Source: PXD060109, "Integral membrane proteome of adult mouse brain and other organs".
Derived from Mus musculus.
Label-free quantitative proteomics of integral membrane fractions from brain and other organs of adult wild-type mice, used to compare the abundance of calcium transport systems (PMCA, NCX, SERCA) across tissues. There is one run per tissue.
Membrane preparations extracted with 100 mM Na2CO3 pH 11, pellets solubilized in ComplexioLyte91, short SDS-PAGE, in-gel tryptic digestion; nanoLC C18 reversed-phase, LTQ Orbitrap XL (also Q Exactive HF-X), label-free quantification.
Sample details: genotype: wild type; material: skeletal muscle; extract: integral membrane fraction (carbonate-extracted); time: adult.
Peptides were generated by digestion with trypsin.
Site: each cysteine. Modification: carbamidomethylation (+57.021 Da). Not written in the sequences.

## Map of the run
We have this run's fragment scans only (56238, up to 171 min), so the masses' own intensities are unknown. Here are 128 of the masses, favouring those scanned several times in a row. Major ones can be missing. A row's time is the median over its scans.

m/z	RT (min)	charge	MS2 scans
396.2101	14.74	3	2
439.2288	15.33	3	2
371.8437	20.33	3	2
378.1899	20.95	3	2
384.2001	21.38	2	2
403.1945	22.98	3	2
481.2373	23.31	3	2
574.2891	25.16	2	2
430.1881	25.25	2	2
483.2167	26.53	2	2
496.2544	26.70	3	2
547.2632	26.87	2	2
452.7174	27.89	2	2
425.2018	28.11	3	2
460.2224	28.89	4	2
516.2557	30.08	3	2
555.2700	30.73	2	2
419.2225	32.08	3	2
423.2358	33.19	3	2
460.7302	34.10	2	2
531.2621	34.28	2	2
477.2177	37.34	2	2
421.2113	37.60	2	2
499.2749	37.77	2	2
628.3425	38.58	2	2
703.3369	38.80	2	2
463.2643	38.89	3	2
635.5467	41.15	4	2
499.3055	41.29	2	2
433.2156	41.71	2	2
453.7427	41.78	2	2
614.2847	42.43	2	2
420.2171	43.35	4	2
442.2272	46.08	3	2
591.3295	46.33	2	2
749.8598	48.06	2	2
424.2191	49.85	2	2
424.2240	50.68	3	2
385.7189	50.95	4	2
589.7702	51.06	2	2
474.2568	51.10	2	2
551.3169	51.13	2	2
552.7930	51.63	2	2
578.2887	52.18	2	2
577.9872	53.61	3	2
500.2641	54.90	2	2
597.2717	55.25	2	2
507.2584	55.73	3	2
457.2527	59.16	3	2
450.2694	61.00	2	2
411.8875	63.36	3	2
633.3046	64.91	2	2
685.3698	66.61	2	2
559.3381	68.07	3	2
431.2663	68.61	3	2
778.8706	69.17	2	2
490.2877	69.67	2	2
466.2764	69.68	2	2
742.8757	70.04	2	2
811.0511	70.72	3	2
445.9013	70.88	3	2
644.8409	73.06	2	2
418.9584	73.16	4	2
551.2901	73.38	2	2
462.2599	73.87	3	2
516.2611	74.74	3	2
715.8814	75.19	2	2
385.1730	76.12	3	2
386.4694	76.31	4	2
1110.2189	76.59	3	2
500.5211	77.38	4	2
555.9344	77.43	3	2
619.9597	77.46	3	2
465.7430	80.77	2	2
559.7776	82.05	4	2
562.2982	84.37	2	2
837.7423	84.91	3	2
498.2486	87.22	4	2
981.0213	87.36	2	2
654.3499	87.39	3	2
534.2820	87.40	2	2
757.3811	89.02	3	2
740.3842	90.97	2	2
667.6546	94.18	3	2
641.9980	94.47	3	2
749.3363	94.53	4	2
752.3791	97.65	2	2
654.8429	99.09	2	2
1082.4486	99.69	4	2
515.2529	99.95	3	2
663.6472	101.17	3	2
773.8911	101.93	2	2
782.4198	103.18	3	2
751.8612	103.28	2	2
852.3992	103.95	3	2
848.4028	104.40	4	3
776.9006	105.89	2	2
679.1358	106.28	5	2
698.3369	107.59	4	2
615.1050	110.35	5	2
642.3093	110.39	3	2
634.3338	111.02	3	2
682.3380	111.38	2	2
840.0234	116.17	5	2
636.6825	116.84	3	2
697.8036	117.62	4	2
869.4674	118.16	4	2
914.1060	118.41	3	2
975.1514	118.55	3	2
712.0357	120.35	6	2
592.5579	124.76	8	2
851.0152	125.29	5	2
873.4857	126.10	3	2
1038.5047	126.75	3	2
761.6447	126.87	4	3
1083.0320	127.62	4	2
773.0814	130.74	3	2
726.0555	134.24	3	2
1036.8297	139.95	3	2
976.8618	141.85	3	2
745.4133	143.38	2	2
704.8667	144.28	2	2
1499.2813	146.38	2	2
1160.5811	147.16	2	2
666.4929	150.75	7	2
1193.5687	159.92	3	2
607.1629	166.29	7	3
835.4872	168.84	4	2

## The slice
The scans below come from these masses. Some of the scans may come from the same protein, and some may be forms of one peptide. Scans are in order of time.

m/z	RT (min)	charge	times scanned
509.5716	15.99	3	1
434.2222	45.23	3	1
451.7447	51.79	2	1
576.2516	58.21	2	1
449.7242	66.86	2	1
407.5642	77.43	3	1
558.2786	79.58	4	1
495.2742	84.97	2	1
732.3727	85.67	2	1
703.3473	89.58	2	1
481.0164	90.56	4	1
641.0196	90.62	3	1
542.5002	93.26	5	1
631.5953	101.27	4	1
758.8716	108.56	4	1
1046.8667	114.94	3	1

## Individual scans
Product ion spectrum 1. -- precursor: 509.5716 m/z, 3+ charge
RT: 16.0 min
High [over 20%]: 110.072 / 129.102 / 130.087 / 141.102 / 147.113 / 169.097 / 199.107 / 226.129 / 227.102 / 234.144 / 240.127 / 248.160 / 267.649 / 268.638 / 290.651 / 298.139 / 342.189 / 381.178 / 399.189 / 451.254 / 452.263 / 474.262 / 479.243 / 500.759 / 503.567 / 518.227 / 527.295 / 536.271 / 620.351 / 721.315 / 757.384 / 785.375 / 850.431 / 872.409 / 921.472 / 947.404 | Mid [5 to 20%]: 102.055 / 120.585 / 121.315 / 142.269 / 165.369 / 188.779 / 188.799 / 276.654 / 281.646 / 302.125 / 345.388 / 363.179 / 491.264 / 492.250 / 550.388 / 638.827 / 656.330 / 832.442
Proposed peptide: RANHTPESCPETK (very strong)
Peak labels: 147.113 y1, 248.160 y2, 474.262 y4, 721.315 y6, 947.404 y8, 342.189 b3, 479.243 b4, 240.127 b4^2+, 290.651 b5^2+, 129.102 y1-H2O, 130.087 y1-NH3, 281.646 b5-H2O^2+, 518.227 b9-H2O^2+, 451.254 a4, 503.567 prec-H2O^3+, 102.055 Imm-E, 110.072 Imm-H

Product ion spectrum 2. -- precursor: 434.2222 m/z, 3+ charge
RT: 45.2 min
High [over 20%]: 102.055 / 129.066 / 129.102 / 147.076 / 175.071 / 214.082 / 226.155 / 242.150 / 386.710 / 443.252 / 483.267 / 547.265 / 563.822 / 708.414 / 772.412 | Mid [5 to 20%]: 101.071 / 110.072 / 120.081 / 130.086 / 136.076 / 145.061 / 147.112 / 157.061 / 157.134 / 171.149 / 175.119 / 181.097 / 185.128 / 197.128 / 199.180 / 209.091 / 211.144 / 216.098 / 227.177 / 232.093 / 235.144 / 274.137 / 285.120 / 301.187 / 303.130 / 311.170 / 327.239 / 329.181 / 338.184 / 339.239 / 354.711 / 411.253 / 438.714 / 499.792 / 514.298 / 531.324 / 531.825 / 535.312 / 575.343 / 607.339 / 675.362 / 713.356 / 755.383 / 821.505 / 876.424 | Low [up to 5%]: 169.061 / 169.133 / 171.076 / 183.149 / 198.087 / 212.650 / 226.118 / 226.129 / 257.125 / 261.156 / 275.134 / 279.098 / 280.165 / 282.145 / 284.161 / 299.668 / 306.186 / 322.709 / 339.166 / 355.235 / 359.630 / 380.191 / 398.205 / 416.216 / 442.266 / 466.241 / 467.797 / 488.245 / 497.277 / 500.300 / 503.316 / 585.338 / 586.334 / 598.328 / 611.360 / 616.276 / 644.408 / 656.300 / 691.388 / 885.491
Proposed peptide: EPVVYDTHVNK (strong)
Peak labels: 147.112 y1, 261.156 y2, 497.277 y4, 598.328 y5, 299.668 y5^2+, 713.356 y6, 876.424 y7, 438.714 y7^2+, 488.245 y8^2+, 129.102 y1-H2O, 130.086 y1-NH3, 209.091 b2-H2O, 102.055 a1, 110.072 Imm-H, 136.076 Imm-Y
Likely also present: SSGALLPKPQM(ox)R, 3+, precursor 434.24. Ions: 175.071 b2, 175.119 y1, 232.093 b3, 303.130 b4, 416.216 b5, 547.265 y4, 675.362 y5, 772.412 y6, 885.491 y7

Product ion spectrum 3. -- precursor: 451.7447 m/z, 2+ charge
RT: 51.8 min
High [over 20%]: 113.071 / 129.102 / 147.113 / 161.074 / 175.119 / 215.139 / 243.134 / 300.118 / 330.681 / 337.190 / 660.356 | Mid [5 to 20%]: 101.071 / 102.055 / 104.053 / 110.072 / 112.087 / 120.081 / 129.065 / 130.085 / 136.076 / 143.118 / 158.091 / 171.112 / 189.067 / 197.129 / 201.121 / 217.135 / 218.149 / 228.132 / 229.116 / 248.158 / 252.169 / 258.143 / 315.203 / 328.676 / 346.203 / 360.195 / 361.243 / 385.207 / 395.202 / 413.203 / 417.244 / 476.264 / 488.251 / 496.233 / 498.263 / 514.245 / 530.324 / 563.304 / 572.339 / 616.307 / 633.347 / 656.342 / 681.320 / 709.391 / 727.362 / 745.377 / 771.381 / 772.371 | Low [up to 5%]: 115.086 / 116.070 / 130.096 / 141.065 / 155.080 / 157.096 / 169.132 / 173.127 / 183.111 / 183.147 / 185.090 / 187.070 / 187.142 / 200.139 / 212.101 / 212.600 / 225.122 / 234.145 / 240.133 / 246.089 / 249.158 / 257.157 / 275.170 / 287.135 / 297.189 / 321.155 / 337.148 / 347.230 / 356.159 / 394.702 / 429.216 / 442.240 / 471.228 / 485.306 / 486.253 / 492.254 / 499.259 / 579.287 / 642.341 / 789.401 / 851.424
Proposed peptide: LEPSDITK (very strong)
Peak labels: 147.113 y1, 248.158 y2, 361.243 y3, 476.264 y4, 563.304 y5, 660.356 y6, 330.681 y6^2+, 789.401 y7, 395.202 y7^2+, 243.134 b2, 129.102 y1-H2O, 130.085 y1-NH3, 642.341 y6-H2O, 771.381 y7-H2O, 772.371 y7-NH3, 225.122 b2-H2O, 215.139 a2, 300.118 PSD internal, 413.203 PSDI internal, 102.055 Imm-E

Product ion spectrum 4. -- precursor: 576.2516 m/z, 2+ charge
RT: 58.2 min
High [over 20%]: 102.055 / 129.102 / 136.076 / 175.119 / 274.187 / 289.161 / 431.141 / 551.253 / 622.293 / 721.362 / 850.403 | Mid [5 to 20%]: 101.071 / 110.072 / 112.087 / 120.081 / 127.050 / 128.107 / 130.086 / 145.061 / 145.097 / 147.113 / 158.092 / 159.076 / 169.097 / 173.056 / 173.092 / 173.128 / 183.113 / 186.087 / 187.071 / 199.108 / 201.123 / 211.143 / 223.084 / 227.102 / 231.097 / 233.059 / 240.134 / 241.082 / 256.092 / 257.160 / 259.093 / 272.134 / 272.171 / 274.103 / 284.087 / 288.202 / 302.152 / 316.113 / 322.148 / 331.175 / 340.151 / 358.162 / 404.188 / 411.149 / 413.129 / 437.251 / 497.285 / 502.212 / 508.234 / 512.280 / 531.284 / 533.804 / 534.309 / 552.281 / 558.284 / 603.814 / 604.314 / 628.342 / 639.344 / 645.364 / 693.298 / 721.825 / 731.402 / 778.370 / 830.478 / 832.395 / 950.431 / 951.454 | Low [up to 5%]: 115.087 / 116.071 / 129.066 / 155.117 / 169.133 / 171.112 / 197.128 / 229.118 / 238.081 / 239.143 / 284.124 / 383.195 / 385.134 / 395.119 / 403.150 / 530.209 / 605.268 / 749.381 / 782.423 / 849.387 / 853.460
Proposed peptide: N(deam)GEEVAFDNR (very strong)
Peak labels: 175.119 y1, 289.161 y2, 404.188 y3, 551.253 y4, 622.293 y5, 721.362 y6, 850.403 y7, 173.056 b2, 431.141 b4, 530.209 b5, 158.092 y1-NH3, 272.134 y2-NH3, 605.268 y5-NH3, 832.395 y7-H2O, 284.087 b3-H2O, 413.129 b4-H2O, 145.061 a2, 274.103 a3, 502.212 a5, 159.076 GE-CO internal, 171.112 VA internal, 187.071 GE internal, 201.123 EV-CO internal, 229.118 EV internal, 231.097 EE-CO internal, 241.082 EE-H2O internal, 259.093 EE internal, 316.113 GEE internal, 340.151 EEV-H2O internal, 358.162 EEV internal, 102.055 Imm-E, 112.087 Imm-R-NH3, 120.081 Imm-F

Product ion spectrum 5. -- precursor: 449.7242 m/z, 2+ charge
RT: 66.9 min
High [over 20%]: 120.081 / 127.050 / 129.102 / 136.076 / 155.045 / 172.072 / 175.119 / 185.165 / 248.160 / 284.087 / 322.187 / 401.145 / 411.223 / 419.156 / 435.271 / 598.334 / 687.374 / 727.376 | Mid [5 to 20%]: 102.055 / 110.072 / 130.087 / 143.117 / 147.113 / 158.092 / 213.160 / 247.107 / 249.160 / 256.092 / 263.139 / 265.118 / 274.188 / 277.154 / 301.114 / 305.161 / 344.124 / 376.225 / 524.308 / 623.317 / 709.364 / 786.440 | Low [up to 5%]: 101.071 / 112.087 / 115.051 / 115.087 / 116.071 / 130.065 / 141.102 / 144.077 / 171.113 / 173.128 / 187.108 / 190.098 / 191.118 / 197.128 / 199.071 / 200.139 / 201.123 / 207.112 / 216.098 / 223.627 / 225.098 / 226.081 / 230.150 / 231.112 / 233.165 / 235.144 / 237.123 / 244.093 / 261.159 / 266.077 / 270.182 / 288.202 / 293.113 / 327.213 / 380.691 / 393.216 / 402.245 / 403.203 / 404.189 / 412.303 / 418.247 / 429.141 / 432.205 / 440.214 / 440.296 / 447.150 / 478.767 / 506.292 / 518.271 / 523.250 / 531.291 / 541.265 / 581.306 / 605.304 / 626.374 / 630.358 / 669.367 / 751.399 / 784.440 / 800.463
Proposed peptide: GNEYIFR (weak) / GNEYLFR (weak)
Peak labels, assuming the first: 175.119 y1, 322.187 y2, 435.271 y3, 598.334 y4, 727.376 y5, 172.072 b2, 301.114 b3, 158.092 y1-NH3, 305.161 y2-NH3, 418.247 y3-NH3, 581.306 y4-NH3, 709.364 y5-H2O, 155.045 b2-NH3, 284.087 b3-NH3, 447.150 b4-NH3, 144.077 a2, 216.098 NE-CO internal, 226.081 NE-H2O internal, 233.165 IF-CO internal, 244.093 NE internal, 249.160 YI-CO internal, 261.159 IF internal, 265.118 EY-CO internal, 277.154 YI internal, 293.113 EY internal, 102.055 Imm-E, 112.087 Imm-R-NH3, 120.081 Imm-F, 136.076 Imm-Y

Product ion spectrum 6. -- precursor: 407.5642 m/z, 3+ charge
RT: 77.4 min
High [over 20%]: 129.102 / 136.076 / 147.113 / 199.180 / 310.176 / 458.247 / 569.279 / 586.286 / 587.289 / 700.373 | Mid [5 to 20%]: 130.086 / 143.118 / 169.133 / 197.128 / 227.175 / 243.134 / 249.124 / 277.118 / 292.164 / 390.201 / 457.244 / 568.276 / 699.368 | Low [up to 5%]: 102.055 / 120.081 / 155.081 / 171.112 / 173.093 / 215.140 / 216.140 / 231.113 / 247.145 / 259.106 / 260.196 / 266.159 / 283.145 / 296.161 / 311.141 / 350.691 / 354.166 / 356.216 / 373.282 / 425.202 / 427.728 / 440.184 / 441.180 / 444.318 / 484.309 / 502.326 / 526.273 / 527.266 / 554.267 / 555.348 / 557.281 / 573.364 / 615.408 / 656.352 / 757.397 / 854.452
Proposed peptide: AVPVPTVSWHK (strong)
Peak labels: 147.113 y1, 557.281 y4, 656.352 y5, 757.397 y6, 854.452 y7, 427.728 y7^2+, 171.112 b2, 129.102 y1-H2O, 130.086 y1-NH3, 266.159 y2-H2O, 143.118 a2

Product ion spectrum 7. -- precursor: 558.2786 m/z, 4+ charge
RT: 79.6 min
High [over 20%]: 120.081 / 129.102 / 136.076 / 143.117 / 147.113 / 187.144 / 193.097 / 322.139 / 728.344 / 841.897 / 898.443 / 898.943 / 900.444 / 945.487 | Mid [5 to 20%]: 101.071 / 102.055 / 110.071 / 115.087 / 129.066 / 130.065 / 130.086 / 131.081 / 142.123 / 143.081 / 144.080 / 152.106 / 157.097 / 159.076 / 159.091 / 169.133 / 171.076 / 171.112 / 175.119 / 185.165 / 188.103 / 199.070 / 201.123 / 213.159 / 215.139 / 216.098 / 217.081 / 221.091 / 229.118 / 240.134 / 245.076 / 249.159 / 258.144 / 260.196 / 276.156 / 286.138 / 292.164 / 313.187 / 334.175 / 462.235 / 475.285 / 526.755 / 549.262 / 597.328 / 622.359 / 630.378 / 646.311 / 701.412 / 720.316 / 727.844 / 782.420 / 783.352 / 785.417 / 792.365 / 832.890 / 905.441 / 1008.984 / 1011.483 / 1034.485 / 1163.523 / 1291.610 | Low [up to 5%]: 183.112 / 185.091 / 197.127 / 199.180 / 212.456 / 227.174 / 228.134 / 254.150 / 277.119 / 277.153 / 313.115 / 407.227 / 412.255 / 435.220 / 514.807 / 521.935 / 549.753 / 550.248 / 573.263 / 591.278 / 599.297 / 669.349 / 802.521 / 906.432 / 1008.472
Proposed peptide: ITGYIVEYKEEGKEEWEK (very strong)
Peak labels: 147.113 y1, 276.156 y2, 462.235 y3, 591.278 y4, 720.316 y5, 905.441 y7, 1034.485 y8, 1163.523 y9, 1291.610 y10, 646.311 y10^2+, 727.844 y11^2+, 792.365 y12^2+, 841.897 y13^2+, 898.443 y14^2+, 599.297 y14^3+, 1008.472 y16^2+, 215.139 b2, 435.220 b4, 129.102 y1-H2O, 130.086 y1-NH3, 258.144 y2-H2O, 573.263 y4-H2O, 783.352 y12-H2O^2+, 832.890 y13-H2O^2+, 197.127 b2-H2O, 254.150 b3-H2O, 187.144 a2, 407.227 a4, 322.139 TGY internal, 334.175 GYI internal, 550.248 EYKE internal, 102.055 Imm-E, 136.076 Imm-Y, 159.091 Imm-W, 728.344 y11^2+ isotope, 898.943 y14^2+ isotope

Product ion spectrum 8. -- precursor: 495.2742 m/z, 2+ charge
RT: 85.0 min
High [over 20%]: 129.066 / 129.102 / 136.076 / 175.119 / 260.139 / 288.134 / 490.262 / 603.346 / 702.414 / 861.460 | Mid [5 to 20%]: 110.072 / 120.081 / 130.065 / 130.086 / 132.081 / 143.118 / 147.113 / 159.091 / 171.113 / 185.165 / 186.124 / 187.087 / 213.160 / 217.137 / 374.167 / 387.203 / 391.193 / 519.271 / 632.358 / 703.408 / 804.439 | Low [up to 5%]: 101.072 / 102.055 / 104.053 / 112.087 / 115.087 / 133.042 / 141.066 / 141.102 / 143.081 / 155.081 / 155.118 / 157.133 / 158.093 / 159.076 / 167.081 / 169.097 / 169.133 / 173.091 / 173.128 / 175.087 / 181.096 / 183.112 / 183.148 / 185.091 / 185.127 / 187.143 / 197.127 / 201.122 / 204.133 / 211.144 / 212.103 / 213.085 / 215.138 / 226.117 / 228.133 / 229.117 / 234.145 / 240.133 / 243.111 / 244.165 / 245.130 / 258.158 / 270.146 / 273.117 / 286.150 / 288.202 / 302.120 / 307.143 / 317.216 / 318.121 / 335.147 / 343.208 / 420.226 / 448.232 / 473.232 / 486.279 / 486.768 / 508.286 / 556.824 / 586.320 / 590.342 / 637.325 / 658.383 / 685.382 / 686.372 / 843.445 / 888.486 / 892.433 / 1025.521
Proposed peptide: TWVLVTDR (very strong)
Peak labels: 175.119 y1, 391.193 y3, 490.262 y4, 603.346 y5, 702.414 y6, 888.486 y7, 288.134 b2, 387.203 b3, 158.093 y1-NH3, 273.117 y2-NH3, 374.167 y3-NH3, 473.232 y4-NH3, 586.320 y5-NH3, 685.382 y6-NH3, 260.139 a2, 173.128 VT-CO internal, 183.112 VT-H2O internal, 185.165 VL-CO internal, 201.122 VT internal, 213.160 VL internal, 112.087 Imm-R-NH3, 159.091 Imm-W

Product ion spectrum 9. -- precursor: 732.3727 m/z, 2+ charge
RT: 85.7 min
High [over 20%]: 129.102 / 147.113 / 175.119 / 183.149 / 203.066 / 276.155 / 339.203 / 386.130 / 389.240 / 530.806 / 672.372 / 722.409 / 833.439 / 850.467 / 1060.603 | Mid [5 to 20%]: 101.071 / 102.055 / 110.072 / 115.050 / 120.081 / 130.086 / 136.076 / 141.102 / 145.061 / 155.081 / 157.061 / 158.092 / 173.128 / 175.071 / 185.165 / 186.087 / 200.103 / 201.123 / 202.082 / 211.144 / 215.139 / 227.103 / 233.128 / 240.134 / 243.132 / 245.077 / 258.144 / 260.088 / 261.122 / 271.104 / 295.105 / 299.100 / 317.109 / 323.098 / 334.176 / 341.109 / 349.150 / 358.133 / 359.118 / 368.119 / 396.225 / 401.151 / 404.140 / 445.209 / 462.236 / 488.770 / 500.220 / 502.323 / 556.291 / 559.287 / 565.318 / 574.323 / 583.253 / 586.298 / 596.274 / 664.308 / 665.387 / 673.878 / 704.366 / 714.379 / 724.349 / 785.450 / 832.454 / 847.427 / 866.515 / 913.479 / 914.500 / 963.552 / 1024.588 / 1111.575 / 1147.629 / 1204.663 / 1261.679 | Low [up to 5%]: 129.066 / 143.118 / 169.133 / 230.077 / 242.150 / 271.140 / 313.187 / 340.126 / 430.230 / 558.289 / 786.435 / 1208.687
Proposed peptide: SDGGSPIQGYIIEK (very strong)
Peak labels: 147.113 y1, 276.155 y2, 389.240 y3, 502.323 y4, 665.387 y5, 722.409 y6, 850.467 y7, 963.552 y8, 1060.603 y9, 530.806 y9^2+, 1147.629 y10, 574.323 y10^2+, 1204.663 y11, 1261.679 y12, 203.066 b2, 260.088 b3, 317.109 b4, 404.140 b5, 129.102 y1-H2O, 130.086 y1-NH3, 258.144 y2-H2O, 832.454 y7-H2O, 833.439 y7-NH3, 565.318 y10-H2O^2+, 299.100 b4-H2O, 386.130 b5-H2O, 175.071 a2, 115.050 GG internal, 145.061 GS internal, 158.092 QG-CO internal, 183.149 PI-CO internal, 186.087 QG internal, 202.082 GGS internal, 211.144 PI internal, 215.139 IE-CO internal, 230.077 DGG internal, 242.150 IQ internal, 243.132 IE internal, 334.176 GYI internal, 339.203 PIQ internal, 349.150 QGY internal, 396.225 PIQG internal, 462.236 IQGY internal, 559.287 PIQGY internal, 672.372 PIQGYI internal, 101.071 Imm-Q, 102.055 Imm-E, 136.076 Imm-Y

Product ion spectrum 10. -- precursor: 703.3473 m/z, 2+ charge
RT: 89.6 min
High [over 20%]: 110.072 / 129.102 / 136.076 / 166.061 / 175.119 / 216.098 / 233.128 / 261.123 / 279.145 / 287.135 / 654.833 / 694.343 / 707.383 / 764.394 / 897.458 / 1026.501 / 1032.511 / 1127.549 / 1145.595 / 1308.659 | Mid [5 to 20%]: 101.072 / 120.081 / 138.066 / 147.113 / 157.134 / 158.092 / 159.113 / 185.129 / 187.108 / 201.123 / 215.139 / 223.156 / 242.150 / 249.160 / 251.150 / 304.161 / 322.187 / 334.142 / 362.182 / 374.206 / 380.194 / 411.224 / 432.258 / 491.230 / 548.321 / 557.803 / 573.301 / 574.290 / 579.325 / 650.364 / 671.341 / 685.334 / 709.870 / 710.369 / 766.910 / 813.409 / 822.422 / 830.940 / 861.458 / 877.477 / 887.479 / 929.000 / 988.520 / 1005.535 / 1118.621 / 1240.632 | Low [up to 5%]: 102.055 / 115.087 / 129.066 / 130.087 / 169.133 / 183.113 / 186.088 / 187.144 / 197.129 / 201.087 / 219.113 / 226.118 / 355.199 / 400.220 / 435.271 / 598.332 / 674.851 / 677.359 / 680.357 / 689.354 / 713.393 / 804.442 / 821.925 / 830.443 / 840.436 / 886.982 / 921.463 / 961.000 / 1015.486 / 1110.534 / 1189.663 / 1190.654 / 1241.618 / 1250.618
Proposed peptide: (fo)-HLTEGNQYLFR (strong)
Peak labels: 175.119 y1, 322.187 y2, 435.271 y3, 598.332 y4, 840.436 y6, 897.458 y7, 1026.501 y8, 1127.549 y9, 1240.632 y10, 166.061 b1, 279.145 b2, 380.194 b3, 158.092 y1-NH3, 362.182 b3-H2O, 138.066 a1, 251.150 a2, 694.343 prec-H2O^2+, 101.072 Imm-Q, 102.055 Imm-E, 110.072 Imm-H, 120.081 Imm-F, 136.076 Imm-Y

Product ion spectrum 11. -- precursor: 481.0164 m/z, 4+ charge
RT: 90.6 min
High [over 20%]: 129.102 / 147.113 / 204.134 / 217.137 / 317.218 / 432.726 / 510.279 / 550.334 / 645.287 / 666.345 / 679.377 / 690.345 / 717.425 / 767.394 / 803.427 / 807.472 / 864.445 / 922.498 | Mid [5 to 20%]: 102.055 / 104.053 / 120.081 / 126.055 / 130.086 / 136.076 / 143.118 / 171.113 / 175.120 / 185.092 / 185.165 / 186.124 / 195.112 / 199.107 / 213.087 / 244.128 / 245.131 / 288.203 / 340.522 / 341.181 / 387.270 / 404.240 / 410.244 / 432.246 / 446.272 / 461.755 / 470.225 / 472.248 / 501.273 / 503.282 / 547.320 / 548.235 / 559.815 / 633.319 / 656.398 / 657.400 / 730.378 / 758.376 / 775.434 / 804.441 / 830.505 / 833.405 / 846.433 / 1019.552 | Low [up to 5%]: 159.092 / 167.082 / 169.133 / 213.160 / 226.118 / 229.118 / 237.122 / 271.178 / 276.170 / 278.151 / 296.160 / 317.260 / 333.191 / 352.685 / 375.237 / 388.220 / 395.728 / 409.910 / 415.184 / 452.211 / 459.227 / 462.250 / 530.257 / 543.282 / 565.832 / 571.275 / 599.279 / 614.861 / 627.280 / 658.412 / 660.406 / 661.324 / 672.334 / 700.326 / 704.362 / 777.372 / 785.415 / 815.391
Proposed peptide: FKVEEGIVPDKEYVLR (very strong)
Peak labels: 175.120 y1, 288.203 y2, 387.270 y3, 550.334 y4, 679.377 y5, 807.472 y6, 404.240 y6^2+, 922.498 y7, 461.755 y7^2+, 1019.552 y8, 510.279 y8^2+, 340.522 y8^3+, 559.815 y9^2+, 276.170 b2, 375.237 b3, 633.319 b5, 690.345 b6, 803.427 b7, 271.178 y2-NH3, 395.728 y6-NH3^2+, 501.273 y8-H2O^2+, 244.128 b4-NH3^2+, 672.334 b6-H2O, 785.415 b7-H2O, 775.434 a7, 341.181 PDK internal, 415.184 VEEG internal, 470.225 PDKE internal, 102.055 Imm-E, 120.081 Imm-F, 136.076 Imm-Y

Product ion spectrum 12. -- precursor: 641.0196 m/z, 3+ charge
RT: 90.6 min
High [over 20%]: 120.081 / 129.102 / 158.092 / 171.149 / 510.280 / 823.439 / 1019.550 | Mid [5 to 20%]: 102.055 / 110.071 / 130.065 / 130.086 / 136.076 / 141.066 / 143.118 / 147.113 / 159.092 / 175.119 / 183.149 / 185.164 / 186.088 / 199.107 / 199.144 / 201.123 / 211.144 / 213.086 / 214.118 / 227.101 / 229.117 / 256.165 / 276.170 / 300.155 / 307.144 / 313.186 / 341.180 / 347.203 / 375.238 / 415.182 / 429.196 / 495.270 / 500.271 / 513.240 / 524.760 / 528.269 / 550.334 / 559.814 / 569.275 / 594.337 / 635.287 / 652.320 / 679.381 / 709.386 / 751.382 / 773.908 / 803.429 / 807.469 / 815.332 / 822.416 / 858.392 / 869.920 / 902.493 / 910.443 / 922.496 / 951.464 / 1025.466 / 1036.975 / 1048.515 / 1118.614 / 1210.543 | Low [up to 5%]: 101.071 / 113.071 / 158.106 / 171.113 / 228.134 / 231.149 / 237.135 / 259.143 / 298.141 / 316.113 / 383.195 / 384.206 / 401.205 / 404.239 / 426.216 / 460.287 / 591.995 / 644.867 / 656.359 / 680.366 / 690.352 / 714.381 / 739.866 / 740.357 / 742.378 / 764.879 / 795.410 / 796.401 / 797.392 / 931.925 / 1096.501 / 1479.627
Same neutral mass as scan 11, at another charge and at about the same time. Shared peaks include scan 11's y4, y5, y6, y6^2+, y7, y8, y8^2+ and y9^2+.
Proposed peptide: FKVEEGIVPDKEYVLR (very strong)
Peak labels: 175.119 y1, 550.334 y4, 679.381 y5, 807.469 y6, 404.239 y6^2+, 922.496 y7, 1019.550 y8, 510.280 y8^2+, 1118.614 y9, 559.814 y9^2+, 644.867 y11^2+, 709.386 y12^2+, 773.908 y13^2+, 823.439 y14^2+, 591.995 y15^3+, 276.170 b2, 375.238 b3, 690.352 b6, 803.429 b7, 902.493 b8, 158.092 y1-NH3, 259.143 b2-NH3, 300.155 EGI internal, 316.113 EEG internal, 341.180 PDK internal, 415.182 VEEG internal, 429.196 EEGI internal, 102.055 Imm-E, 120.081 Imm-F, 136.076 Imm-Y

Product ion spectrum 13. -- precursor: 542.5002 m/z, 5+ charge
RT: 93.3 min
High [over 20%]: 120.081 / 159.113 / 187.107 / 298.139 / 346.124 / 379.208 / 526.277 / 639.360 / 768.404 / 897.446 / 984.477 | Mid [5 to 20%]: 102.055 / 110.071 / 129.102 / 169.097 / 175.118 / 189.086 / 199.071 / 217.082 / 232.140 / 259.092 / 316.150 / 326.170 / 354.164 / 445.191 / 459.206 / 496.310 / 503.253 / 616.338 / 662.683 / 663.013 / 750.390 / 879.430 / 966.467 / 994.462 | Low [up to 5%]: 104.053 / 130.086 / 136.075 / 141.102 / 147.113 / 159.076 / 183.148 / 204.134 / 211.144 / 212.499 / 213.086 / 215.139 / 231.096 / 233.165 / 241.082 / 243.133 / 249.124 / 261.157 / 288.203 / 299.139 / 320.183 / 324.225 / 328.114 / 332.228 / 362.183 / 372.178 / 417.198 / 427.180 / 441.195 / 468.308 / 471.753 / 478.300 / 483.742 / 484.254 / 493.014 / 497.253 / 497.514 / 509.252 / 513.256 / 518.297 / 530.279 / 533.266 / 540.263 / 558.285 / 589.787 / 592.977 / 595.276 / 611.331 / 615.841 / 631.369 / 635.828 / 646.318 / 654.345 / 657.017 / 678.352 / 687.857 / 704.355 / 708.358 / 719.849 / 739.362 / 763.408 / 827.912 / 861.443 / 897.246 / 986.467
Proposed peptide: TPILAINPIDRPGEPENLHIADKGK (strong)
Peak labels: 147.113 y1, 204.134 y2, 332.228 y3, 518.297 y5, 631.369 y6, 611.331 y11^2+, 704.355 y13^2+, 662.683 y18^3+, 496.310 b5, 129.102 y1-H2O, 130.086 y1-NH3, 187.107 y2-NH3, 478.300 b5-H2O, 102.055 Imm-E, 110.071 Imm-H, 663.013 y18^3+ isotope

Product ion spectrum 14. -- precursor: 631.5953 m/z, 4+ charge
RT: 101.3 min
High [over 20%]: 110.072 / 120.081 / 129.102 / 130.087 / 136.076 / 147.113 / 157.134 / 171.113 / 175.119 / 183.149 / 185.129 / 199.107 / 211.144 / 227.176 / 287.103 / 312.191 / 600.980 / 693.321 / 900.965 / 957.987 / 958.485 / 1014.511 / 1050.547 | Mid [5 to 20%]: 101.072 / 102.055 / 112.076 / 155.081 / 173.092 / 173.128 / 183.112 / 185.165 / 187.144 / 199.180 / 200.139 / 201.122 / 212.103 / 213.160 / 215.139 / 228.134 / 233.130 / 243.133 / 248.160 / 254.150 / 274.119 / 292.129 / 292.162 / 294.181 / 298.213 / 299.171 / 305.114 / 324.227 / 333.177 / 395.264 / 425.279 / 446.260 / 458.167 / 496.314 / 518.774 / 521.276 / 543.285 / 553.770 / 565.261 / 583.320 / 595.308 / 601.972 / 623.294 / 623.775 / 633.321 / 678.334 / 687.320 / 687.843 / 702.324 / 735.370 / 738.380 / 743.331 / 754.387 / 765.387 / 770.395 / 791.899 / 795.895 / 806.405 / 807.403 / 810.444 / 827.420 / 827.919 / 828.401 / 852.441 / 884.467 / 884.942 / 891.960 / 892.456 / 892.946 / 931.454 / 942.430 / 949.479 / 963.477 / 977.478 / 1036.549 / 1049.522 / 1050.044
Compared with scan 13, the neutral mass is about 185.11 Da lighter. Shared peaks include scan 13's b5 and y1. Shifted by that mass, divided by the ion's charge: that scan's y5 to 333.177 (y3 here), y6 to 446.260 (y4 here), y11^2+ to 518.774 (y9^2+ here), y18^3+ to 600.980 (y16^3+ here).
Proposed peptide: TPILAINPIDRPGEPENLHIADK (very strong)
Peak labels: 147.113 y1, 333.177 y3, 446.260 y4, 583.320 y5, 292.162 y5^2+, 810.444 y7, 1036.549 y9, 518.774 y9^2+, 738.380 y13^2+, 795.895 y14^2+, 852.441 y15^2+, 900.965 y16^2+, 600.980 y16^3+, 957.987 y17^2+, 1050.044 y19^2+, 199.107 b2, 312.191 b3, 425.279 b4, 496.314 b5, 129.102 y1-H2O, 130.087 y1-NH3, 891.960 y16-H2O^2+, 892.456 y16-NH3^2+, 949.479 y17-NH3^2+, 294.181 b3-H2O, 171.113 a2, 298.213 ILA internal, 299.171 AIN internal, 324.227 PIL internal, 395.264 PILA internal, 102.055 Imm-E, 110.072 Imm-H, 958.485 y17^2+ isotope, 1050.547 y19^2+ isotope

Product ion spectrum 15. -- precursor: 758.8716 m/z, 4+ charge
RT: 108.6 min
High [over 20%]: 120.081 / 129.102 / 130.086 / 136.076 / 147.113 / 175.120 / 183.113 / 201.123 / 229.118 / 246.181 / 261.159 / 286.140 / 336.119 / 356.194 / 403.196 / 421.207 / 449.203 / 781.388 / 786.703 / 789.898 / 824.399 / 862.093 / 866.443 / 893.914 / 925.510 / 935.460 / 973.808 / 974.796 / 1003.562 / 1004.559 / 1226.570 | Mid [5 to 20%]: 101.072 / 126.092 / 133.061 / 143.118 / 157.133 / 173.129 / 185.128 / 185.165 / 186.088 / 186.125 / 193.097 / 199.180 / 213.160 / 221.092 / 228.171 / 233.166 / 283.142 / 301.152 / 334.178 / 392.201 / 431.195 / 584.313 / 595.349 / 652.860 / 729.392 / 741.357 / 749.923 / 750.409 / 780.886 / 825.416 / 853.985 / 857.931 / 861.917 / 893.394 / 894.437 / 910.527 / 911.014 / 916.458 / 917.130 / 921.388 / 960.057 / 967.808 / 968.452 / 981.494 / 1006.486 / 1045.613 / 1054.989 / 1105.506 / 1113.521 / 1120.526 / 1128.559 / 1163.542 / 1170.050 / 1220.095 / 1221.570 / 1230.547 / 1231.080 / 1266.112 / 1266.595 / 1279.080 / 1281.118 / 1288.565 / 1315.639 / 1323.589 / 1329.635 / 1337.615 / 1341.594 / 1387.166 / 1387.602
Proposed peptide: IDGYIISYREEDQPADRWTEYSVVK (very strong)
Peak labels: 147.113 y1, 246.181 y2, 173.129 y3^2+, 595.349 y5, 584.313 y9^2+, 789.898 y13^2+, 786.703 y19^3+, 824.399 y20^3+, 862.093 y21^3+, 935.460 y23^3+, 229.118 b2, 286.140 b3, 449.203 b4, 129.102 y1-H2O, 130.086 y1-NH3, 228.171 y2-H2O, 780.886 y13-H2O^2+, 781.388 y13-NH3^2+, 431.195 b4-H2O, 201.123 a2, 421.207 a4, 193.097 GY-CO internal, 221.092 GY internal, 334.178 GYI internal, 336.119 DGY internal, 101.072 Imm-Q, 136.076 Imm-Y

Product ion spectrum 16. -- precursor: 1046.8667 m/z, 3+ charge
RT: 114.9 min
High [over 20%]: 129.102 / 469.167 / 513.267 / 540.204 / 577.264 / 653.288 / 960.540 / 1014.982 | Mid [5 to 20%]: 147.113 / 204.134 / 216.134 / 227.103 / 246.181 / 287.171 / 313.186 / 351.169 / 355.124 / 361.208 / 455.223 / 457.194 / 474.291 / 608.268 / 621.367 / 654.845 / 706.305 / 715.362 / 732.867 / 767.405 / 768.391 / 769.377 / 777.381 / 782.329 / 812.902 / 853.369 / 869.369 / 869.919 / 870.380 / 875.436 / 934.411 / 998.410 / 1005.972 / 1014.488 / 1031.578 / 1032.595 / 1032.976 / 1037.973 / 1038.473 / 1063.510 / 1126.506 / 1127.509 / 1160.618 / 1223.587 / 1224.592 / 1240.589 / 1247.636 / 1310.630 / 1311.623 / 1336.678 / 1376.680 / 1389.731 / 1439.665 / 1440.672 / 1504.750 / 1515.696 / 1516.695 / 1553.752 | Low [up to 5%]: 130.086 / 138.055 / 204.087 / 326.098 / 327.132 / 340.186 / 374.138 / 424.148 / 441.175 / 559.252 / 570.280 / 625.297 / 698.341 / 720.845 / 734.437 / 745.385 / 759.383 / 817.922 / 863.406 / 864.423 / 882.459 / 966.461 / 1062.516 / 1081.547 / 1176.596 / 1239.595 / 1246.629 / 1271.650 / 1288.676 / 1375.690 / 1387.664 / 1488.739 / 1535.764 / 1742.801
Proposed peptide: (pyro)-QGASKPSKPTEEIQAVDTQEAPEIFLDVK (very strong)
Peak labels: 147.113 y1, 246.181 y2, 361.208 y3, 474.291 y4, 621.367 y5, 734.437 y6, 960.540 y8, 1031.578 y9, 1160.618 y10, 1288.676 y11, 1389.731 y12, 1504.750 y13, 327.132 b4, 455.223 b5, 767.405 b8, 1223.587 b12, 1336.678 b13, 732.867 b14^2+, 1535.764 b15, 768.391 b15^2+, 817.922 b16^2+, 875.436 b17^2+, 129.102 y1-H2O, 130.086 y1-NH3, 1271.650 y11-NH3, 759.383 b15-H2O^2+, 287.171 ASK internal, 313.186 SKP internal, 340.186 PEI internal, 457.194 PTEE internal, 570.280 PTEEI internal, 715.362 PEIFLD internal, 1224.592 b12 isotope

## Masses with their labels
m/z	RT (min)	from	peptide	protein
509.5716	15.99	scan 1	RANHTPESCPETK	Ttn
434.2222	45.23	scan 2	EPVVYDTHVNK	Ttn
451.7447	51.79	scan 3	LEPSDITK	Ttn
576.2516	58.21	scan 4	N(deam)GEEVAFDNR	Ttn
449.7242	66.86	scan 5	GNEYIFR (only a guess)	Ttn, if the peptide is right
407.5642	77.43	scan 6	AVPVPTVSWHK	Ttn
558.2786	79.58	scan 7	ITGYIVEYKEEGKEEWEK	Ttn
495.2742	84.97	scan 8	TWVLVTDR	Ttn
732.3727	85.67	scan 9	SDGGSPIQGYIIEK	Ttn
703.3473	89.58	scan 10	(fo)-HLTEGNQYLFR	Ttn
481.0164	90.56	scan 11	FKVEEGIVPDKEYVLR	Ttn
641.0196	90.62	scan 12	FKVEEGIVPDKEYVLR	Ttn
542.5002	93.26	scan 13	TPILAINPIDRPGEPENLHIADKGK	Ttn
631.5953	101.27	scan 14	TPILAINPIDRPGEPENLHIADK	Ttn
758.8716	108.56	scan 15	IDGYIISYREEDQPADRWTEYSVVK	Ttn
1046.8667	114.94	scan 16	(pyro)-QGASKPSKPTEEIQAVDTQEAPEIFLDVK	Ttn

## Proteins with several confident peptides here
- Scans 1, 2, 3, 4, 6, 7, 8, 9, 10, 11, 12, 13, 14, 15 and 16: 14 peptides of Titin (Ttn, A2ASS6). These scans cover residues 14558-14567, 14924-14931, 15456-15484, 15678-15685, 16133-16148, 16201-16211, 17109-17122, 17951-17961, 18241-18258, 18950-18962, 19161-19171, 19879-19903 and 20619-20643 of its 35213 residues. Scan 5 may belong here too.